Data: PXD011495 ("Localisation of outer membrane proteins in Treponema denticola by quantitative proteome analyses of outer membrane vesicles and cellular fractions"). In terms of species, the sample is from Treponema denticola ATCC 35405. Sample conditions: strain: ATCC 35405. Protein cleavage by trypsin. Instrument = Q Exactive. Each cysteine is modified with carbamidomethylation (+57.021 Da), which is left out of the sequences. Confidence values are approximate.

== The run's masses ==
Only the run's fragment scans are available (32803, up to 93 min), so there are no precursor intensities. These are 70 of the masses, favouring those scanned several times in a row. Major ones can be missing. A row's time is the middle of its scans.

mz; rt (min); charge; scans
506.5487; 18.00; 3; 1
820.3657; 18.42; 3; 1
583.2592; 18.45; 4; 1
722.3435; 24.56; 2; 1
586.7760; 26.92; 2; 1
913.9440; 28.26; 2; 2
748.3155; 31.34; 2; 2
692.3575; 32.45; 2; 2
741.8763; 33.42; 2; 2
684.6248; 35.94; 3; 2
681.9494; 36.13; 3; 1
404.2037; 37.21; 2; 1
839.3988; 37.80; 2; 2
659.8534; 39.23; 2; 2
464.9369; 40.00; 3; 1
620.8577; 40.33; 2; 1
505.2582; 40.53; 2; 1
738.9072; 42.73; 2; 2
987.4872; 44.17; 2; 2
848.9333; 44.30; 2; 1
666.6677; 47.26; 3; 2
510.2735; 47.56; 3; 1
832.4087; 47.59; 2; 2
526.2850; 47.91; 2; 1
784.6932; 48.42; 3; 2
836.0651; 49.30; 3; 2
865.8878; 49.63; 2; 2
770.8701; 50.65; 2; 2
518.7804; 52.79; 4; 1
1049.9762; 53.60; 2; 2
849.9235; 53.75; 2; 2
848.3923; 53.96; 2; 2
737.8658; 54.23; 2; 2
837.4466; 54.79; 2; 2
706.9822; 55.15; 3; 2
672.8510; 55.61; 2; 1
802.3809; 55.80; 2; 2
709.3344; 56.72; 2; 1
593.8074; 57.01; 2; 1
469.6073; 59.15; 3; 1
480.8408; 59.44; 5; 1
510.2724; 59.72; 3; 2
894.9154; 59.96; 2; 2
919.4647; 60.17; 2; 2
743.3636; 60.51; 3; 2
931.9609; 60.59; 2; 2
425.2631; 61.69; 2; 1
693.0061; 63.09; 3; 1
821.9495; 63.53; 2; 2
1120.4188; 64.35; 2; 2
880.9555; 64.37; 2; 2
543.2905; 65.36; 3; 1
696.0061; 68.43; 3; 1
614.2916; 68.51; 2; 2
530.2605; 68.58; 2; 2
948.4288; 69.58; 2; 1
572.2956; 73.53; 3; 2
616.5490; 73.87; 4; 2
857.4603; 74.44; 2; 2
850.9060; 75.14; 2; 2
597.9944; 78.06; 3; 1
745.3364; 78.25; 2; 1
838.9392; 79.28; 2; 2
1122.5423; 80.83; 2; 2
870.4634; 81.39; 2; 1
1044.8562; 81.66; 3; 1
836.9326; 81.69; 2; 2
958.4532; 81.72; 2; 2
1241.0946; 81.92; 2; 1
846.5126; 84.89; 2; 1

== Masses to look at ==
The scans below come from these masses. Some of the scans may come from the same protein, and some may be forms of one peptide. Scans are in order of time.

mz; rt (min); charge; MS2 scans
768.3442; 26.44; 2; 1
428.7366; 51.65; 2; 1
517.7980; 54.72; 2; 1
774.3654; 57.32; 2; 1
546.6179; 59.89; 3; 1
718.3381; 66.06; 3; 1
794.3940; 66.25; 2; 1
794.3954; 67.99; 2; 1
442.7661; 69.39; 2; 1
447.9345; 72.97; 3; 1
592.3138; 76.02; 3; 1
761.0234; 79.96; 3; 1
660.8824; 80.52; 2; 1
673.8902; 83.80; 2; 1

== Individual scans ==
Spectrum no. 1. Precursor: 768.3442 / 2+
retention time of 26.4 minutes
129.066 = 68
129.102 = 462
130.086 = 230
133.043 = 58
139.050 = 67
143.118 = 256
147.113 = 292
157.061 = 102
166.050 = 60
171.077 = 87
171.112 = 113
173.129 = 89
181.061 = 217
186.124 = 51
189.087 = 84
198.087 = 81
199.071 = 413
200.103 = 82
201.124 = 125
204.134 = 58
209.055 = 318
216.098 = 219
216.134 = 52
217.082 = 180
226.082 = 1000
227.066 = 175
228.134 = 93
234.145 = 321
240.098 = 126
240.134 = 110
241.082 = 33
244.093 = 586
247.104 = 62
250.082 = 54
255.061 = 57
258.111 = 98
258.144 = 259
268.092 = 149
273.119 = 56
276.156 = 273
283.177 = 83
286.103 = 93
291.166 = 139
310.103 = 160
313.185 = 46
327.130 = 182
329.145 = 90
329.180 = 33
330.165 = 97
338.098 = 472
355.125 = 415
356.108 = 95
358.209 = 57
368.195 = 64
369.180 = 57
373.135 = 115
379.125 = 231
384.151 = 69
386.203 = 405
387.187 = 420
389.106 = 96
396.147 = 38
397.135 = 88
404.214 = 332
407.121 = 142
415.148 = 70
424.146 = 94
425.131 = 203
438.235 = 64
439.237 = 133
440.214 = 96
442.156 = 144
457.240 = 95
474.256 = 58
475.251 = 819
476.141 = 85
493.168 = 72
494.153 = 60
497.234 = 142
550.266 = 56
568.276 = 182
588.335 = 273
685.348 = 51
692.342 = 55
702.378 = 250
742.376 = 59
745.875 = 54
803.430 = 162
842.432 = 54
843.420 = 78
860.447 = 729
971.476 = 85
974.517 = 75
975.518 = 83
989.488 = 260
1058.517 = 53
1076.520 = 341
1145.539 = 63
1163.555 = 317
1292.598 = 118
Ions assigned: [(147.113, "y1"), (276.156, "y2"), (404.214, "y3"), (475.251, "y4"), (588.335, "y5"), (702.378, "y6"), (803.430, "y7"), (860.447, "y8"), (989.488, "y9"), (1076.520, "y10"), (1163.555, "y11"), (1292.598, "y12"), (244.093, "b2"), (373.135, "b3"), (129.102, "y1-H2O"), (130.086, "y1-NH3"), (258.144, "y2-H2O"), (386.203, "y3-H2O"), (387.187, "y3-NH3"), (457.240, "y4-H2O"), (685.348, "y6-NH3"), (842.432, "y8-H2O"), (843.420, "y8-NH3"), (971.476, "y9-H2O"), (1058.517, "y10-H2O"), (1145.539, "y11-H2O"), (226.082, "b2-H2O"), (227.066, "b2-NH3"), (355.125, "b3-H2O"), (356.108, "b3-NH3"), (442.156, "b4-H2O"), (216.098, "a2"), (189.087, "int(ES-CO)"), (199.071, "int(ES-H2O)"), (200.103, "int(AQ)"), (217.082, "int(ES)"), (228.134, "int(NL)"), (240.098, "int(QE-H2O)"), (258.111, "int(QE)"), (273.119, "int(GTN)"), (313.185, "int(LAQ)"), (329.145, "int(AQE)"), (329.180, "int(TNL)")]
Suggested sequence: ENESSEGTNLAQEK (firm)

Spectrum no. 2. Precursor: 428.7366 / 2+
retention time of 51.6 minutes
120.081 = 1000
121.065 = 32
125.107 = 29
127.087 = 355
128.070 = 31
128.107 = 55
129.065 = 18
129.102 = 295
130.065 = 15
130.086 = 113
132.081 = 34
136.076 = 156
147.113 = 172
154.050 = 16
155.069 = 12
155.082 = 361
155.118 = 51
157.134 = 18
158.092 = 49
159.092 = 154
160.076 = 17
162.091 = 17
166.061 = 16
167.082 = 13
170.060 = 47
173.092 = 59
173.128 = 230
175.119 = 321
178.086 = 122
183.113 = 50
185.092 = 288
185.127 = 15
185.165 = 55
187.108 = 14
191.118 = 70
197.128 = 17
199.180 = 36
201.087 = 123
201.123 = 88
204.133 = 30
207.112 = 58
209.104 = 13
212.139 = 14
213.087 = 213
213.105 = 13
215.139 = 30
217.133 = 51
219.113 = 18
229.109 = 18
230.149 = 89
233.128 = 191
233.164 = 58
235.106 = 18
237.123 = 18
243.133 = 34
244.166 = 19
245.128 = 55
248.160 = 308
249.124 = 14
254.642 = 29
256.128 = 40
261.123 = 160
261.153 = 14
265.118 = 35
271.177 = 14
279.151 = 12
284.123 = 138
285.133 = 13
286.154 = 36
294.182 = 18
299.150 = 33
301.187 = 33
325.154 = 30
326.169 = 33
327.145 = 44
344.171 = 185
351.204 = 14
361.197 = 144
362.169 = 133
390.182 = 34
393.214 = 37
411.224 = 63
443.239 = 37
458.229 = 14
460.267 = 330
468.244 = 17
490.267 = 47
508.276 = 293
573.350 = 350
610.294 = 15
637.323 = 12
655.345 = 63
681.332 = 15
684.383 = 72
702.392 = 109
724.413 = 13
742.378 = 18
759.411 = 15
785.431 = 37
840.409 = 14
Ions assigned: [(147.113, "y1"), (248.160, "y2"), (411.224, "y3"), (508.276, "y4"), (254.642, "y4(2+)"), (655.345, "y5"), (742.378, "y6"), (201.123, "b2"), (129.102, "y1-H2O"), (130.086, "y1-NH3"), (230.149, "y2-H2O"), (393.214, "y3-H2O"), (490.267, "y4-H2O"), (183.113, "b2-H2O"), (173.128, "a2"), (362.169, "int(PYT)"), (120.081, "imm F"), (136.076, "imm Y")]
Suggested sequence: LSFPYTK selected as M+1 (firm)

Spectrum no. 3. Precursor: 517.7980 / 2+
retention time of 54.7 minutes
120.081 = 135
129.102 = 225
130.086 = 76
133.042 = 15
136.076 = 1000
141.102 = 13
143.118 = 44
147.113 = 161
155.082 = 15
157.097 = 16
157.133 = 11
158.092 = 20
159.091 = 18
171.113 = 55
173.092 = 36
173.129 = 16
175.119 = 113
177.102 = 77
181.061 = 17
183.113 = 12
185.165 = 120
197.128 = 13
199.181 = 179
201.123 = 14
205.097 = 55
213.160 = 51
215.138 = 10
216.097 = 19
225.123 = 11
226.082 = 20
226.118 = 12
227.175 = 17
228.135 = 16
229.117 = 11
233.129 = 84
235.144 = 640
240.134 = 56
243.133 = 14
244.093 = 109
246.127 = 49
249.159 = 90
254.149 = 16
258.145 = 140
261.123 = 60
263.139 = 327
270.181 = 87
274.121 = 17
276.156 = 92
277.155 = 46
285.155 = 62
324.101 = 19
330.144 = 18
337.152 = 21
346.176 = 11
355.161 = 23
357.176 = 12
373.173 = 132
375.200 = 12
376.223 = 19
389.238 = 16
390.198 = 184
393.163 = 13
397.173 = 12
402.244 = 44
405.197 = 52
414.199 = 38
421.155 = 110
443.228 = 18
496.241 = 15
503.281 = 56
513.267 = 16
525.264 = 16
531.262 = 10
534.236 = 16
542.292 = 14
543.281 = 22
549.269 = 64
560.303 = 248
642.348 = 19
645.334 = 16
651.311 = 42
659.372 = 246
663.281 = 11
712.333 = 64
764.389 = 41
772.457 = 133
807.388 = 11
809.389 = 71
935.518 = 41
Ions assigned: [(147.113, "y1"), (276.156, "y2"), (390.198, "y3"), (503.281, "y4"), (560.303, "y5"), (659.372, "y6"), (772.457, "y7"), (935.518, "y8"), (263.139, "b2"), (376.223, "b3"), (129.102, "y1-H2O"), (130.086, "y1-NH3"), (258.145, "y2-H2O"), (373.173, "y3-NH3"), (542.292, "y5-H2O"), (543.281, "y5-NH3"), (642.348, "y6-NH3"), (235.144, "a2"), (143.118, "int(GL-CO)"), (157.097, "int(VG)"), (171.113, "int(GL)"), (185.165, "int(IV-CO)"), (213.160, "int(IV)"), (216.097, "int(NE-CO)"), (226.082, "int(NE-H2O)"), (228.135, "int(LN)"), (244.093, "int(NE)"), (249.159, "int(YI-CO)"), (270.181, "int(IVG)"), (277.155, "int(YI)"), (285.155, "int(GLN)"), (357.176, "int(LNE)"), (414.199, "int(GLNE)"), (136.076, "imm Y")]
Suggested sequence: VYIVGLNEK (firm)

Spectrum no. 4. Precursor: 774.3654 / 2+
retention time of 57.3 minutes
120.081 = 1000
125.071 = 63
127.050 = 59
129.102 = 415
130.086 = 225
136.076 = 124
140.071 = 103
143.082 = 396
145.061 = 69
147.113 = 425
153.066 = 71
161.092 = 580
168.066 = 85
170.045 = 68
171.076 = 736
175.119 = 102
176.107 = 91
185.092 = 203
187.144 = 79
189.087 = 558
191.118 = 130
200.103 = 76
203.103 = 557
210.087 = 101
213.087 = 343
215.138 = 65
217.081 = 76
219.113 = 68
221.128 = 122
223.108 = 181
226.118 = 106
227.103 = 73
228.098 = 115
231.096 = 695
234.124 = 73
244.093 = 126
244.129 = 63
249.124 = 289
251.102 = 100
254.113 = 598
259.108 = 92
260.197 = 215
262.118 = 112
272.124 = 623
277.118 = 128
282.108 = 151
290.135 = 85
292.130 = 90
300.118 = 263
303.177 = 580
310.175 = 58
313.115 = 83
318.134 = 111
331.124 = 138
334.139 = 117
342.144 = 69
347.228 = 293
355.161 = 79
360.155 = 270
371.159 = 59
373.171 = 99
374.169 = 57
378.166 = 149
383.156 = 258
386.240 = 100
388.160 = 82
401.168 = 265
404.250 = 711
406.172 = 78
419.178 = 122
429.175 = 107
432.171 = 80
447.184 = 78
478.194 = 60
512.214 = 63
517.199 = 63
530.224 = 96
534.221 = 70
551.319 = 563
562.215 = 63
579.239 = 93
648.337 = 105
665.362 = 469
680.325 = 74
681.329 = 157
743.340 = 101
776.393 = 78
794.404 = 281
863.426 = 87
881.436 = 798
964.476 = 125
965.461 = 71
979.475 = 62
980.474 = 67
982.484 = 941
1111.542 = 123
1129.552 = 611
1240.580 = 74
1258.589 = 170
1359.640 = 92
Ions assigned: [(147.113, "y1"), (260.197, "y2"), (347.228, "y3"), (404.250, "y4"), (551.319, "y5"), (665.362, "y6"), (794.404, "y7"), (881.436, "y8"), (982.484, "y9"), (1129.552, "y10"), (1258.589, "y11"), (1359.640, "y12"), (680.325, "y12(2+)"), (189.087, "b2"), (290.135, "b3"), (419.178, "b4"), (129.102, "y1-H2O"), (130.086, "y1-NH3"), (386.240, "y4-H2O"), (648.337, "y6-NH3"), (776.393, "y7-H2O"), (863.426, "y8-H2O"), (964.476, "y9-H2O"), (965.461, "y9-NH3"), (1111.542, "y10-H2O"), (1240.580, "y11-H2O"), (171.076, "b2-H2O"), (272.124, "b3-H2O"), (401.168, "b4-H2O"), (161.092, "a2"), (127.050, "int(GS-H2O)"), (145.061, "int(GS)"), (203.103, "int(TE-CO)"), (213.087, "int(TE-H2O)"), (217.081, "int(SE)"), (221.128, "int(FT-CO)"), (231.096, "int(TE)"), (234.124, "int(NF-CO)"), (244.093, "int(EN)"), (249.124, "int(FT)"), (259.108, "int(EF-H2O)"), (262.118, "int(NF)"), (277.118, "int(EF)"), (292.130, "int(FGS)"), (313.115, "int(SEN-H2O)"), (331.124, "int(SEN)"), (360.155, "int(TEF-H2O)"), (378.166, "int(TEF)"), (406.172, "int(NFGS)"), (432.171, "int(TSEN)"), (478.194, "int(SENF)"), (120.081, "imm F")]
Suggested sequence: TSTEFTSENFGSLK (firm)

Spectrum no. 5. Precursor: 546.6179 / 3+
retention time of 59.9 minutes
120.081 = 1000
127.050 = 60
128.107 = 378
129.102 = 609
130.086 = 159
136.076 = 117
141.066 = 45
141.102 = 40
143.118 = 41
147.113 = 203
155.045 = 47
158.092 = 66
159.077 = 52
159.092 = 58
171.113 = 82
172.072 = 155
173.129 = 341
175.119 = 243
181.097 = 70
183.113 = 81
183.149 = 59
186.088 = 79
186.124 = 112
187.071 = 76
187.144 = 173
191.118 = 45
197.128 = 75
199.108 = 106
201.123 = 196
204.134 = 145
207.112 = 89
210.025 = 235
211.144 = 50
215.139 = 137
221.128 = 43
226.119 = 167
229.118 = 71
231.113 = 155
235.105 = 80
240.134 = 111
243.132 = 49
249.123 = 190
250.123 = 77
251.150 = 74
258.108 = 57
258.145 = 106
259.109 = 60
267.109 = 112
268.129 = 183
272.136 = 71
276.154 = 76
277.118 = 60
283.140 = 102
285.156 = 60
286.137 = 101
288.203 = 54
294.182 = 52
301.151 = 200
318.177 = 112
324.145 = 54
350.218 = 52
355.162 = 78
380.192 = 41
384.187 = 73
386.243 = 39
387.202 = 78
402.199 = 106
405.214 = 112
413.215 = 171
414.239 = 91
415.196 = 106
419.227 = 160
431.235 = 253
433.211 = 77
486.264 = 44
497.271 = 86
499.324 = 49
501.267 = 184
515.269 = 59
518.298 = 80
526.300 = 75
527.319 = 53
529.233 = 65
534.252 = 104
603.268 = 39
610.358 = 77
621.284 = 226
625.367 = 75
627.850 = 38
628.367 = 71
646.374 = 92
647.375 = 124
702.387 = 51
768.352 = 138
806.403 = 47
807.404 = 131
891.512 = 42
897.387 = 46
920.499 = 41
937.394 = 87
Ions assigned: [(147.113, "y1"), (204.134, "y2"), (318.177, "y3"), (419.227, "y4"), (534.252, "y5"), (621.284, "y6"), (768.352, "y7"), (897.387, "y8"), (186.124, "b2"), (301.151, "b3"), (414.239, "b4"), (527.319, "b5"), (628.367, "b6"), (129.102, "y1-H2O"), (130.086, "y1-NH3"), (402.199, "y4-NH3"), (603.268, "y6-H2O"), (283.140, "b3-H2O"), (199.108, "b4-NH3(2+)"), (610.358, "b6-H2O"), (499.324, "a5"), (120.081, "imm F")]
Suggested sequence: GKDIITLEFSDTNGK (firm)

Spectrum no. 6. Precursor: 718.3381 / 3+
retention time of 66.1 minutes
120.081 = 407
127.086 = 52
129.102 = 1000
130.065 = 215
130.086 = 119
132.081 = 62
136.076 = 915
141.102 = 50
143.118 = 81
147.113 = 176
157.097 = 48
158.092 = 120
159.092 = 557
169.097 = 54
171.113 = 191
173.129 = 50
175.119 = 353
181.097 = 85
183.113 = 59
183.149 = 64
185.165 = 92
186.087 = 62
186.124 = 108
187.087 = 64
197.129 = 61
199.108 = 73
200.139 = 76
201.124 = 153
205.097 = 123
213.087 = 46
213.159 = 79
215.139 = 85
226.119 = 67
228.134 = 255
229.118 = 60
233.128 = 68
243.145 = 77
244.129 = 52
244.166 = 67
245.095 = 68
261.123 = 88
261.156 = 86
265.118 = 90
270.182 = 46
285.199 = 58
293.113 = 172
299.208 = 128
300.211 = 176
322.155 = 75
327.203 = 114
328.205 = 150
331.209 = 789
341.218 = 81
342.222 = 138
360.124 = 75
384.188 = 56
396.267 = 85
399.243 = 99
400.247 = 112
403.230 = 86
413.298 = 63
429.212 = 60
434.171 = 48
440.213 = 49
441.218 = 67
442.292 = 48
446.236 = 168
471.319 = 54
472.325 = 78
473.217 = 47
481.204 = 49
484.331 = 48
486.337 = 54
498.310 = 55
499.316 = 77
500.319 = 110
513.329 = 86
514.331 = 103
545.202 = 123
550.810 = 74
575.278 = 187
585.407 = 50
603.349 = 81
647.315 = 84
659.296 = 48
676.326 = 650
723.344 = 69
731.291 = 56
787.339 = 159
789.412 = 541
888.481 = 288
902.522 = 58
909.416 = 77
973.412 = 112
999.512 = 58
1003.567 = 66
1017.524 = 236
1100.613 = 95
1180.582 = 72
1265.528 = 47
Ions assigned: [(175.119, "y1"), (331.209, "y3"), (446.236, "y4"), (575.278, "y5"), (676.326, "y6"), (789.412, "y7"), (888.481, "y8"), (1017.524, "y9"), (1180.582, "y10"), (243.145, "b3"), (787.339, "b8"), (973.412, "b9"), (1265.528, "b11"), (158.092, "y1-NH3"), (429.212, "y4-NH3"), (659.296, "y6-NH3"), (999.512, "y9-H2O"), (226.119, "b3-NH3"), (723.344, "b8-CH4SO"), (909.416, "b9-CH4SO"), (129.102, "int(GV-CO)"), (157.097, "int(GV)"), (185.165, "int(VI-CO)"), (186.087, "int(GQ)"), (186.124, "int(GK)"), (197.129, "int(IT-H2O)"), (201.124, "int(EV-CO)"), (213.159, "int(VI)"), (215.139, "int(IT)"), (229.118, "int(EV)"), (245.095, "int(PM(ox))"), (265.118, "int(YE-CO)"), (293.113, "int(YE)"), (360.124, "int(PM(ox)D)"), (545.202, "int(PM(ox)DGQ)"), (136.076, "imm Y"), (159.092, "imm W")]
Suggested sequence: GGKPM(ox)DGQWYEVITEDGVR (firm)

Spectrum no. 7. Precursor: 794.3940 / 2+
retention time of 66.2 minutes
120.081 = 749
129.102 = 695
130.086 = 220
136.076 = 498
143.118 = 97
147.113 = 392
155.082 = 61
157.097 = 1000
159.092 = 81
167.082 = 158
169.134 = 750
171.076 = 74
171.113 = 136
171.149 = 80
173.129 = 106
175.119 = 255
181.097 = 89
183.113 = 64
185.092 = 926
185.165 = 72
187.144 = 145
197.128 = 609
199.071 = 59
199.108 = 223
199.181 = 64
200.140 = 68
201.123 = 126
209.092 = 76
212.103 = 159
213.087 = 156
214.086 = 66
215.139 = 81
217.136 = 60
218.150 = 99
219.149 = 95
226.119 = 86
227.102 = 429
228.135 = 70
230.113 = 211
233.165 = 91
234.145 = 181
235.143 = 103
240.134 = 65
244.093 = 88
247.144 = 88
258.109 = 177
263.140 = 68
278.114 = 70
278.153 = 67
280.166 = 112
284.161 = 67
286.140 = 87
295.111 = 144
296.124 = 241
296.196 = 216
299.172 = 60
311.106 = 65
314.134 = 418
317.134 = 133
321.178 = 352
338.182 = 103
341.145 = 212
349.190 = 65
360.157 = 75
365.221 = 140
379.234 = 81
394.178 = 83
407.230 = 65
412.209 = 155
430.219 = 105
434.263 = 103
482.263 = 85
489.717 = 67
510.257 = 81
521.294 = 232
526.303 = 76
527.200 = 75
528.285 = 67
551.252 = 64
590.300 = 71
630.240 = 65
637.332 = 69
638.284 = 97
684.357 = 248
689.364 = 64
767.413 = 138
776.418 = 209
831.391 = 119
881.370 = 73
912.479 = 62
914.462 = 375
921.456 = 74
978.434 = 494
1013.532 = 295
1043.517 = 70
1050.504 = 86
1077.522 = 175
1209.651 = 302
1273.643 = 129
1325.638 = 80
Ions assigned: [(147.113, "y1"), (234.145, "y2"), (321.178, "y3"), (434.263, "y4"), (521.294, "y5"), (684.357, "y6"), (831.391, "y7"), (1077.522, "y9"), (1273.643, "y11"), (637.332, "y11(2+)"), (185.092, "b2"), (314.134, "b3"), (510.257, "b5"), (129.102, "y1-H2O"), (130.086, "y1-NH3"), (914.462, "y8-CH4SO"), (1013.532, "y9-CH4SO"), (1209.651, "y11-CH4SO"), (167.082, "b2-H2O"), (296.124, "b3-H2O"), (157.097, "a2"), (286.140, "a3"), (482.263, "a5"), (296.196, "int(PVV)"), (394.178, "int(VFM(ox))"), (590.300, "int(PVVFM(ox))"), (120.081, "imm F"), (136.076, "imm Y")]
Suggested sequence: SPEPVVFM(ox)YSISSK selected as M+1 (firm)

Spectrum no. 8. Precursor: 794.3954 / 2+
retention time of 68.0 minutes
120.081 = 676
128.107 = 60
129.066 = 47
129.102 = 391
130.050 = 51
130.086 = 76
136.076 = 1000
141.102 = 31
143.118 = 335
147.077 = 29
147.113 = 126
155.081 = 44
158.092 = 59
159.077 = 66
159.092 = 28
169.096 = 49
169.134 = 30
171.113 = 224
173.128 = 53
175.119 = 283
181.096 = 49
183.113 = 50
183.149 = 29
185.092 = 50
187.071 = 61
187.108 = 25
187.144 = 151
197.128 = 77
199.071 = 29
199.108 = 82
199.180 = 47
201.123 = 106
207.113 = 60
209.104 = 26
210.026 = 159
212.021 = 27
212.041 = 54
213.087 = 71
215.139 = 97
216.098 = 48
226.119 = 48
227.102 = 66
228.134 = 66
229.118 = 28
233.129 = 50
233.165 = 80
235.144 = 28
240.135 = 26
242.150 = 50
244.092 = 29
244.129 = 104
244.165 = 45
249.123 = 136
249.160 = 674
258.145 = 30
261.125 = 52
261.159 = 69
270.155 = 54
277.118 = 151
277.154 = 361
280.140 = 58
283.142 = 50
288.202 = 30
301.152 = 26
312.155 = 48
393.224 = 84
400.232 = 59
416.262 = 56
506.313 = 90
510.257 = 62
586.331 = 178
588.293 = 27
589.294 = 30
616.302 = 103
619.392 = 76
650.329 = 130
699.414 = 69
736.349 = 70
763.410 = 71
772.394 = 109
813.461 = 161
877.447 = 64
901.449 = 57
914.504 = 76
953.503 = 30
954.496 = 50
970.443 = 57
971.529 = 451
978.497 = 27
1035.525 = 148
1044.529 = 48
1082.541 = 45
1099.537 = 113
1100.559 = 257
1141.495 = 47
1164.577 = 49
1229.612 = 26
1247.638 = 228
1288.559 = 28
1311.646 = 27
Ions assigned: [(175.119, "y1"), (288.202, "y2"), (416.262, "y3"), (650.329, "y5"), (763.410, "y6"), (877.447, "y7"), (978.497, "y8"), (1035.525, "y9"), (1164.577, "y10"), (1311.646, "y11"), (277.154, "b2"), (158.092, "y1-NH3"), (586.331, "y5-CH4SO"), (699.414, "y6-CH4SO"), (813.461, "y7-CH4SO"), (914.504, "y8-CH4SO"), (971.529, "y9-CH4SO"), (1247.638, "y11-CH4SO"), (249.160, "a2"), (120.081, "imm F"), (136.076, "imm Y")]
Suggested sequence: YLFEGTNLSM(ox)QIR (firm)

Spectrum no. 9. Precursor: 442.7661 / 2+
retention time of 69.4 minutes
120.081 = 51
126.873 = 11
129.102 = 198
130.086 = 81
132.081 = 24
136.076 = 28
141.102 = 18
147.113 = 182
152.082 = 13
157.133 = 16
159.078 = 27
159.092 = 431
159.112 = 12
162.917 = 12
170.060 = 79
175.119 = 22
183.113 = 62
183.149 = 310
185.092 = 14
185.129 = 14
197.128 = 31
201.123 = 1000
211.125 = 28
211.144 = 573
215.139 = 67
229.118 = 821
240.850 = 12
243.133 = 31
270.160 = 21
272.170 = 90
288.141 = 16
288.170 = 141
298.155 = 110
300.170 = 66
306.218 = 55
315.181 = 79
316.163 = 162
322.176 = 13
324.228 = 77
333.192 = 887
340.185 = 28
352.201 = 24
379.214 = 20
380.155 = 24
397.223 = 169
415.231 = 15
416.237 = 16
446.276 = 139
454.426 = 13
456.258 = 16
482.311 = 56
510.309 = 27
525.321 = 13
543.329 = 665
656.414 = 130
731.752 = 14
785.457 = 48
Ions assigned: [(147.113, "y1"), (333.192, "y2"), (446.276, "y3"), (543.329, "y4"), (272.170, "y4(2+)"), (656.414, "y5"), (785.457, "y6"), (229.118, "b2"), (129.102, "y1-H2O"), (130.086, "y1-NH3"), (315.181, "y2-H2O"), (316.163, "y2-NH3"), (525.321, "y4-H2O"), (201.123, "a2"), (183.149, "int(IP-CO)"), (211.144, "int(IP)"), (215.139, "int(EI-CO)"), (243.133, "int(EI)"), (300.170, "int(LW)"), (322.176, "int(EIP-H2O)"), (324.228, "int(IPL)"), (340.185, "int(EIP)"), (397.223, "int(PLW)"), (510.309, "int(IPLW)"), (159.092, "imm W")]
Suggested sequence: VEIPLWK (good)

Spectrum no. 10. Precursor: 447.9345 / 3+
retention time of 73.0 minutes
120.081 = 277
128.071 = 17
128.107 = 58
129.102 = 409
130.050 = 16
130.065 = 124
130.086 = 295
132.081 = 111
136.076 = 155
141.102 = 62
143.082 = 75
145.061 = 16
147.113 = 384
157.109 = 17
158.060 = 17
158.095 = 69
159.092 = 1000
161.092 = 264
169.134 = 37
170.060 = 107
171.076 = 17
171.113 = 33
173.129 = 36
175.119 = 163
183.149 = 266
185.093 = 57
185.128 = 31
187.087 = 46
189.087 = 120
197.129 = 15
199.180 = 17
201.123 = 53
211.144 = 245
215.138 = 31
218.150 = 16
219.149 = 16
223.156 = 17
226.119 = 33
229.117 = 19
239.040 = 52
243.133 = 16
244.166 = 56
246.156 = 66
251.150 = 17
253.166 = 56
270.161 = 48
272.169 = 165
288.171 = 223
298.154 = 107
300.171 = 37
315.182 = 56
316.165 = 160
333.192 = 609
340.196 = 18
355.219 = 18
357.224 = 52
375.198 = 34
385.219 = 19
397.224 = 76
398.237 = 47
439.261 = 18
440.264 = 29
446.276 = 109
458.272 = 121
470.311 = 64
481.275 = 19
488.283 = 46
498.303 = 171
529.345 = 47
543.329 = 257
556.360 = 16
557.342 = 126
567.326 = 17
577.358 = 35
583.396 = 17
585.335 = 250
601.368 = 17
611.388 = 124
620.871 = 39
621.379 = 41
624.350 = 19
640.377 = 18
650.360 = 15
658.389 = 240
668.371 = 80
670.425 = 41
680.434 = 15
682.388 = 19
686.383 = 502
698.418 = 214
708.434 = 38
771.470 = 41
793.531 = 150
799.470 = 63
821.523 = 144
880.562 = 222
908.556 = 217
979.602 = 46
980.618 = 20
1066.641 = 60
Against scan 9, the neutral mass is about 457.26 Da heavier. Recurring here: scan 9's y1, y2, y3, y4 and y4(2+). Shifted by that mass: that scan's b2 to 686.383 (b6 here).
Ions assigned: [(147.113, "y1"), (333.192, "y2"), (446.276, "y3"), (543.329, "y4"), (272.169, "y4(2+)"), (577.358, "y9(2+)"), (620.871, "y10(2+)"), (189.087, "b2"), (458.272, "b4"), (557.342, "b5"), (686.383, "b6"), (799.470, "b7"), (129.102, "y1-H2O"), (130.086, "y1-NH3"), (315.182, "y2-H2O"), (316.165, "y2-NH3"), (171.076, "b2-H2O"), (440.264, "b4-H2O"), (668.371, "b6-H2O"), (161.092, "a2"), (529.345, "a5"), (658.389, "a6"), (771.470, "a7"), (173.129, "int(SL-CO)"), (183.149, "int(IP-CO)"), (201.123, "int(SL)"), (211.144, "int(IP)"), (215.138, "int(EI-CO)"), (229.117, "int(VE)"), (243.133, "int(EI)"), (300.171, "int(LW)"), (357.224, "int(SLR)"), (385.219, "int(RVE)"), (397.224, "int(PLW)"), (498.303, "int(LRVE)"), (159.092, "imm W"), (621.379, "y10(2+)+i")]
Suggested sequence: TSLRVEIPLWK (firm)
Likely also present: KLLQHTAWLPLIEAR (4+, m/z 448.02): y1 175.119, y2 246.156, y3 375.198, y4 488.283, y5 601.368, y6 698.418

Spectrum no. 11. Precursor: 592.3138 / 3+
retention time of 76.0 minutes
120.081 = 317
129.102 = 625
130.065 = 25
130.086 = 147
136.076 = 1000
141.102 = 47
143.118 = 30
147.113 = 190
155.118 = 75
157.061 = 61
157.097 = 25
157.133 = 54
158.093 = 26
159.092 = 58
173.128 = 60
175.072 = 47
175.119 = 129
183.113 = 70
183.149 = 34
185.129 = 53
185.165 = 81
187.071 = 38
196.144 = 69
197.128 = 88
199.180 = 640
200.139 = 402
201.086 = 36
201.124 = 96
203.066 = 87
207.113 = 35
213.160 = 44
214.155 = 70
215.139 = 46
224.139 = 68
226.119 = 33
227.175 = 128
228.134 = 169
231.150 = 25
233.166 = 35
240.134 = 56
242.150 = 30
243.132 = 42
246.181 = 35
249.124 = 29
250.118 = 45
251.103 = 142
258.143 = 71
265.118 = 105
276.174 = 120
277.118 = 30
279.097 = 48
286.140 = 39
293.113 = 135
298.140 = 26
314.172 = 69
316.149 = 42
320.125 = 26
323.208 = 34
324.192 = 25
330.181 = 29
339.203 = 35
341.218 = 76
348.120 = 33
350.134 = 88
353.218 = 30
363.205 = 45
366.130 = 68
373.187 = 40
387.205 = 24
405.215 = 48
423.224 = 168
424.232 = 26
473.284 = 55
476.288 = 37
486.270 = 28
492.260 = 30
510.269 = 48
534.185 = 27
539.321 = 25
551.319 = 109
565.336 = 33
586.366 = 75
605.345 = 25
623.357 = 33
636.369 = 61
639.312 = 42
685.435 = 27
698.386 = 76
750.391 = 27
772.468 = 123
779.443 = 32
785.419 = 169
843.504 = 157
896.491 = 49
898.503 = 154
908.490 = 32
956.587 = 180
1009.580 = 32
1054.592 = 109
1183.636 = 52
Ions assigned: [(147.113, "y1"), (423.224, "y3"), (551.319, "y4"), (698.386, "y5"), (785.419, "y6"), (898.503, "y7"), (1054.592, "y9"), (1183.636, "y10"), (227.175, "b2"), (750.391, "b13(2+)"), (129.102, "y1-H2O"), (130.086, "y1-NH3"), (258.143, "y2-H2O"), (405.215, "y3-H2O"), (199.180, "a2"), (286.140, "int(EGV)"), (298.140, "int(LSD-H2O)"), (316.149, "int(LSD)"), (348.120, "int(SDY-H2O)"), (350.134, "int(YEG)"), (363.205, "int(SFK)"), (366.130, "int(SDY)"), (476.288, "int(LSFK)"), (510.269, "int(SFKF)"), (120.081, "imm F"), (136.076, "imm Y")]
Suggested sequence: LLSDYEGVLSFKFEK (firm)
Likely also present: NILASVLAVQR (2+, m/z 592.36): y1 175.119, b2 228.134, b3 341.218, y4 473.284, y5 586.366, y6 685.435, y7 772.468, y8 843.504, y9 956.587

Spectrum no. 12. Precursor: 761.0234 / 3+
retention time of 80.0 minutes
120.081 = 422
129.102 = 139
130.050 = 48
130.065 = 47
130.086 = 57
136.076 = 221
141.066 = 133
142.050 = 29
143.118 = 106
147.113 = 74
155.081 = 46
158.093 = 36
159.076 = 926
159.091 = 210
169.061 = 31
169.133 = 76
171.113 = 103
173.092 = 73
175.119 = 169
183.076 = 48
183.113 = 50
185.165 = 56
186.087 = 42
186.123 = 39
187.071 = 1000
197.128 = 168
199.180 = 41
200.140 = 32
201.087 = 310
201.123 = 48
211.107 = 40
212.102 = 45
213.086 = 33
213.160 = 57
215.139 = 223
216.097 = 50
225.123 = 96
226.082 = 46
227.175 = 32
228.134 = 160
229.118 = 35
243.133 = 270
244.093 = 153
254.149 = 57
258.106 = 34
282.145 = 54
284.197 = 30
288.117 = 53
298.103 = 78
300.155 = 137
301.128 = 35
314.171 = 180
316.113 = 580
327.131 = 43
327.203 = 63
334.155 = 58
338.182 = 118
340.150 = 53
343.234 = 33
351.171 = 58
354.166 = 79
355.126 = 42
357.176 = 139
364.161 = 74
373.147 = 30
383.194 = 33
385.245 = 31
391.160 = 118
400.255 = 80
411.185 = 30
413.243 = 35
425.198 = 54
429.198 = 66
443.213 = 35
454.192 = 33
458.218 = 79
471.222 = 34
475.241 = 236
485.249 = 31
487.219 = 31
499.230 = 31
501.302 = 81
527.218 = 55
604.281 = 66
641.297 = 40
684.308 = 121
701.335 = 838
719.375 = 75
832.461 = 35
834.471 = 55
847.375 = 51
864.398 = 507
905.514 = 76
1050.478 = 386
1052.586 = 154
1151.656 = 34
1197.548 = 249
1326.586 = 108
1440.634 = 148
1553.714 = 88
Ions assigned: [(175.119, "y1"), (338.182, "y2"), (475.241, "y3"), (604.281, "y4"), (701.335, "y5"), (351.171, "y5(2+)"), (864.398, "y6"), (1050.478, "y7"), (1197.548, "y8"), (1326.586, "y9"), (1440.634, "y10"), (1553.714, "y11"), (187.071, "b2"), (316.113, "b3"), (429.198, "b4"), (158.093, "y1-NH3"), (458.218, "y3-NH3"), (684.308, "y5-NH3"), (847.375, "y6-NH3"), (169.061, "b2-H2O"), (298.103, "b3-H2O"), (411.185, "b4-H2O"), (159.076, "a2"), (288.117, "a3"), (143.118, "int(AV-CO)"), (171.113, "int(AV)"), (173.092, "int(AE-CO)"), (183.076, "int(AE-H2O)"), (185.165, "int(VL-CO)"), (200.140, "int(LN-CO)"), (201.087, "int(AE)"), (213.160, "int(VL)"), (215.139, "int(EL-CO)"), (216.097, "int(NE-CO)"), (225.123, "int(EL-H2O)"), (226.082, "int(NE-H2O)"), (228.134, "int(LN)"), (243.133, "int(EL)"), (244.093, "int(NE)"), (282.145, "int(EAV-H2O)"), (284.197, "int(AVL)"), (300.155, "int(EAV)"), (301.128, "int(HY)"), (314.171, "int(AEL)"), (327.203, "int(VLN)"), (334.155, "int(FW)"), (357.176, "int(LNE)"), (364.161, "int(PEH)"), (373.147, "int(NEF-H2O)"), (391.160, "int(NEF)"), (443.213, "int(AELE)"), (120.081, "imm F"), (136.076, "imm Y"), (159.091, "imm W")]
Suggested sequence: DAELEAVLNEFWYPEHYR (firm)

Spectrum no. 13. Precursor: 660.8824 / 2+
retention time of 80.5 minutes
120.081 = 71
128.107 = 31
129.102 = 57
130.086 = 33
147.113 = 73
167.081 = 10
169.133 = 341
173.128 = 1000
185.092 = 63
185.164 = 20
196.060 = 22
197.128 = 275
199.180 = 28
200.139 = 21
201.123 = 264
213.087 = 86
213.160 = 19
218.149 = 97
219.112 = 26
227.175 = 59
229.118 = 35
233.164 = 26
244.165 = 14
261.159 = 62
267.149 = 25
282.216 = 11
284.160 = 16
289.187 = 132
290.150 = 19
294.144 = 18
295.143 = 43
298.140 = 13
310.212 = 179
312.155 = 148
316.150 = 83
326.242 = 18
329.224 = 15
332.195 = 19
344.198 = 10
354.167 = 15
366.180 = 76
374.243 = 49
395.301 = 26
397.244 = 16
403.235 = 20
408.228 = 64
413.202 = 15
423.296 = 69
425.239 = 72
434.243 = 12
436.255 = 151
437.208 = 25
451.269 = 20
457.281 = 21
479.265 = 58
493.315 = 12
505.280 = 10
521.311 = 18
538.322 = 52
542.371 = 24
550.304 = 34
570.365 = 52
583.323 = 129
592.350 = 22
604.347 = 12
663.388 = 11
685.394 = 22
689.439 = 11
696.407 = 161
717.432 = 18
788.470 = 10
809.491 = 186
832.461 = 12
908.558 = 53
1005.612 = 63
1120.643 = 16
Ions assigned: [(147.113, "y1"), (218.149, "y2"), (289.187, "y3"), (436.255, "y4"), (583.323, "y5"), (696.407, "y6"), (809.491, "y7"), (908.558, "y8"), (1005.612, "y9"), (1120.643, "y10"), (201.123, "b2"), (316.150, "b3"), (413.202, "b4"), (129.102, "y1-H2O"), (130.086, "y1-NH3"), (200.139, "y2-H2O"), (298.140, "b3-H2O"), (173.128, "a2"), (169.133, "int(PV-CO)"), (185.092, "int(DP-CO)"), (185.164, "int(VI-CO)"), (197.128, "int(PV)"), (199.180, "int(IL-CO)"), (213.087, "int(DP)"), (213.160, "int(VI)"), (219.112, "int(FA)"), (227.175, "int(IL)"), (229.118, "int(LD)"), (233.164, "int(LF-CO)"), (261.159, "int(LF)"), (267.149, "int(FF-CO)"), (290.150, "int(FAA)"), (295.143, "int(FF)"), (310.212, "int(PVI)"), (312.155, "int(DPV)"), (326.242, "int(VIL)"), (366.180, "int(FFA)"), (374.243, "int(ILF)"), (408.228, "int(LFF)"), (423.296, "int(PVIL)"), (425.239, "int(LDPV)"), (479.265, "int(LFFA)"), (521.311, "int(ILFF)"), (570.365, "int(PVILF)"), (717.432, "int(PVILFF)"), (120.081, "imm F")]
Suggested sequence: SLDPVILFFAAK (firm)

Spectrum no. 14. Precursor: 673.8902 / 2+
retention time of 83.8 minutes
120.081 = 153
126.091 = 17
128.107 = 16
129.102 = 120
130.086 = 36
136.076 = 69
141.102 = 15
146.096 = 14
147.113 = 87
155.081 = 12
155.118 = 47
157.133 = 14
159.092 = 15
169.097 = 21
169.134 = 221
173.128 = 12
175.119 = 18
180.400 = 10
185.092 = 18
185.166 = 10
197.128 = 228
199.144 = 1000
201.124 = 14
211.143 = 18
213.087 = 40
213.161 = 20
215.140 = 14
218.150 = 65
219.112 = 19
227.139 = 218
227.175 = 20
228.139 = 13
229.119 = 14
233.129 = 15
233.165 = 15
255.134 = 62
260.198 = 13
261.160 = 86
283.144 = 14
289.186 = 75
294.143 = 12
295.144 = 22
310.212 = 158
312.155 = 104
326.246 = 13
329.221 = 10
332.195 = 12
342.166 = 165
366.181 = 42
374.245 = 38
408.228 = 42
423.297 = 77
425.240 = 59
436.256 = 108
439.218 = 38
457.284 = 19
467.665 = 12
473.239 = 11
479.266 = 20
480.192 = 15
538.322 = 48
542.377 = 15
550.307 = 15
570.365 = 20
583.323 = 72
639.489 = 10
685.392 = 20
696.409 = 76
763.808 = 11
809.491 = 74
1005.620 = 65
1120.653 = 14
Compared with scan 13, this peptide measures about 26.02 Da heavier. Shared peaks include scan 13's y1, y2, y3, y4, y5, y6, y7 and y9. Shifted by that mass: scan 13's b2 to 227.139, b3 to 342.166, b4 to 439.218.
Ions assigned: [(147.113, "y1"), (218.150, "y2"), (289.186, "y3"), (436.256, "y4"), (583.323, "y5"), (696.409, "y6"), (809.491, "y7"), (1005.620, "y9"), (227.139, "b2"), (342.166, "b3"), (439.218, "b4"), (129.102, "y1-H2O"), (130.086, "y1-NH3"), (201.124, "y2-NH3"), (199.144, "a2"), (169.134, "int(PV-CO)"), (185.092, "int(DP-CO)"), (185.166, "int(VI-CO)"), (197.128, "int(PV)"), (213.087, "int(DP)"), (213.161, "int(VI)"), (219.112, "int(FA)"), (227.175, "int(IL)"), (229.119, "int(LD)"), (233.165, "int(LF-CO)"), (261.160, "int(LF)"), (295.144, "int(FF)"), (310.212, "int(PVI)"), (312.155, "int(DPV)"), (326.246, "int(VIL)"), (366.181, "int(FFA)"), (374.245, "int(ILF)"), (408.228, "int(LFF)"), (423.297, "int(PVIL)"), (425.240, "int(LDPV)"), (479.266, "int(LFFA)"), (570.365, "int(PVILF)"), (120.081, "imm F")]
Suggested sequence: (+26)-SLDPVILFFAAK (good)

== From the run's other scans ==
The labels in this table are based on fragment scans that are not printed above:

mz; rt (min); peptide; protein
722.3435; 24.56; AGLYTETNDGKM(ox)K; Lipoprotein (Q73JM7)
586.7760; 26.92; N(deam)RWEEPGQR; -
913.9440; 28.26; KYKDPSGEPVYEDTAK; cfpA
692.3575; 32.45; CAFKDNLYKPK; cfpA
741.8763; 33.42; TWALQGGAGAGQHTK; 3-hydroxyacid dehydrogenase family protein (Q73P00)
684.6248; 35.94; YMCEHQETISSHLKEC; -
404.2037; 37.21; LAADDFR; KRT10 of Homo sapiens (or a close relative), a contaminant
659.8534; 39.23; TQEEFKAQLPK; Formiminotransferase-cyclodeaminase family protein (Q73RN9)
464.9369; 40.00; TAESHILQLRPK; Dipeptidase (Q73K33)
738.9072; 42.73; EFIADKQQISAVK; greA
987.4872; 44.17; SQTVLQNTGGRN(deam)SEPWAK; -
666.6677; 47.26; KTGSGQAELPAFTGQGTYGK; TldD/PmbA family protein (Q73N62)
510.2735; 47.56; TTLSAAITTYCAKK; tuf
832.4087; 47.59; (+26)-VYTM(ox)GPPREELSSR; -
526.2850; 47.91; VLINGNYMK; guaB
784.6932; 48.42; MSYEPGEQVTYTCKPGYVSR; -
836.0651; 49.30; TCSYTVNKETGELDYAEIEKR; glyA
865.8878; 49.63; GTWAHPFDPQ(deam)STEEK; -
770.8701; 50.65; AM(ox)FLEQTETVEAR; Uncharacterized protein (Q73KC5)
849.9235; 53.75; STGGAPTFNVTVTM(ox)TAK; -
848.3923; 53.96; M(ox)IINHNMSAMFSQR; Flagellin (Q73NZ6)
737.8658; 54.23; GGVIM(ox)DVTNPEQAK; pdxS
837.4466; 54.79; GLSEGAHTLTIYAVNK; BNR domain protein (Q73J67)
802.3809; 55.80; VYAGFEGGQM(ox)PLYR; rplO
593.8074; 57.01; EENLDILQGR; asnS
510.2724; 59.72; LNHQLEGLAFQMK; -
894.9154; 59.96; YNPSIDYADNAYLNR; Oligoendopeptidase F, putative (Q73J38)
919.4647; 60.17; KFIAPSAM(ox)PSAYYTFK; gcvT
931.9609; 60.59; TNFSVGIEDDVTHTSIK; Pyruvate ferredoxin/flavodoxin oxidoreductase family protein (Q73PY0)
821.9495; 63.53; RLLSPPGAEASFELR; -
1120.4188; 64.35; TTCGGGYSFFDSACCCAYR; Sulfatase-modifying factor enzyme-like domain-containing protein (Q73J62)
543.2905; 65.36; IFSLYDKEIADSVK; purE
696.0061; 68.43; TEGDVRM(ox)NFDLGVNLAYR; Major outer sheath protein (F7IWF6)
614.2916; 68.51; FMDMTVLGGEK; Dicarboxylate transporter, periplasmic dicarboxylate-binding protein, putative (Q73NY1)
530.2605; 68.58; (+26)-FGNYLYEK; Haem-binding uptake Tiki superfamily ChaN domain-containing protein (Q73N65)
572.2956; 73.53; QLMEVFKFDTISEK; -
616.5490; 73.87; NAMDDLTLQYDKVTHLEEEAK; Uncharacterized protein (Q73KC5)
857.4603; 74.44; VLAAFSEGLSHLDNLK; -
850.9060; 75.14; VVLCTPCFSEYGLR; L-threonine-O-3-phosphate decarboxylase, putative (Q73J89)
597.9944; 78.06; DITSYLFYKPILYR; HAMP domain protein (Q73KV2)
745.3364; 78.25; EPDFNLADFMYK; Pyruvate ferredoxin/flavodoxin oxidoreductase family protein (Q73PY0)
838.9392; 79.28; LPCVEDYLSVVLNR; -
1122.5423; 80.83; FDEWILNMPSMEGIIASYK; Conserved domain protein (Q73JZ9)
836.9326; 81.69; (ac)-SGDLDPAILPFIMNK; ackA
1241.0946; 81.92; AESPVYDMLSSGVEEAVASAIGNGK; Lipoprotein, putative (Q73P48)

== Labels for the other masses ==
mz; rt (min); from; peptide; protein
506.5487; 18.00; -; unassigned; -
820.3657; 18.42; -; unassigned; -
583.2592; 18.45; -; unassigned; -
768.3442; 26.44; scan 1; ENESSEGTNLAQEK; Lipoprotein, putative (Q73MV3)
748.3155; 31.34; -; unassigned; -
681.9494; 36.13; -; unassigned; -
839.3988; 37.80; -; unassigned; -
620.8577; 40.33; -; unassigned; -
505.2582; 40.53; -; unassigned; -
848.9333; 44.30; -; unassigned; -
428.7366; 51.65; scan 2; LSFPYTK selected as M+1; Lipoprotein, putative (Q73MV3)
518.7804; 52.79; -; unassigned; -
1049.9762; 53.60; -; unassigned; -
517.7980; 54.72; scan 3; VYIVGLNEK; Lipoprotein, putative (Q73MV3)
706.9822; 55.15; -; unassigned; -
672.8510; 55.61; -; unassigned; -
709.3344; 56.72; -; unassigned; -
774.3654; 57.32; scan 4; TSTEFTSENFGSLK; Lipoprotein, putative (Q73MV3)
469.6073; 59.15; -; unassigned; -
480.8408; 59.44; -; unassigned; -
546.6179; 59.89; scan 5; GKDIITLEFSDTNGK; Lipoprotein, putative (Q73MV3)
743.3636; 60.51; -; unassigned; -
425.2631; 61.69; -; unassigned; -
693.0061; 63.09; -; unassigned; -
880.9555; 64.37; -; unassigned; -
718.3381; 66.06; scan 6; GGKPM(ox)DGQWYEVITEDGVR; Lipoprotein, putative (Q73MV3)
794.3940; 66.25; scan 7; SPEPVVFM(ox)YSISSK selected as M+1; Lipoprotein, putative (Q73MV3)
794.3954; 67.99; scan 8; YLFEGTNLSM(ox)QIR; Lipoprotein, putative (Q73MV3)
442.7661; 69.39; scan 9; VEIPLWK; Lipoprotein, putative (Q73MV3)
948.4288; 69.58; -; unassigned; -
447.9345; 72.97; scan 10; TSLRVEIPLWK; Lipoprotein, putative (Q73MV3)
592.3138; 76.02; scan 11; LLSDYEGVLSFKFEK; Lipoprotein, putative (Q73MV3)
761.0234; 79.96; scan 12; DAELEAVLNEFWYPEHYR; Lipoprotein, putative (Q73MV3)
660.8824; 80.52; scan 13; SLDPVILFFAAK; Lipoprotein, putative (Q73MV3)
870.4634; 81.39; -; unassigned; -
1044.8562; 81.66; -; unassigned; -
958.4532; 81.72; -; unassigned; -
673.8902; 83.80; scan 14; (+26)-SLDPVILFFAAK; Lipoprotein, putative (Q73MV3)
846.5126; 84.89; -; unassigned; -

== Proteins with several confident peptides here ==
- Scans 1, 2, 3, 4, 5, 6, 7, 8, 9, 10, 11, 12, 13 and 14: 13 peptides of Lipoprotein, putative (TDE_1404, Q73MV3). These scans cover residues 63-82, 150-168, 183-214, 251-257, 265-292, 326-339, 379-407 and 428-439 of its 439 residues.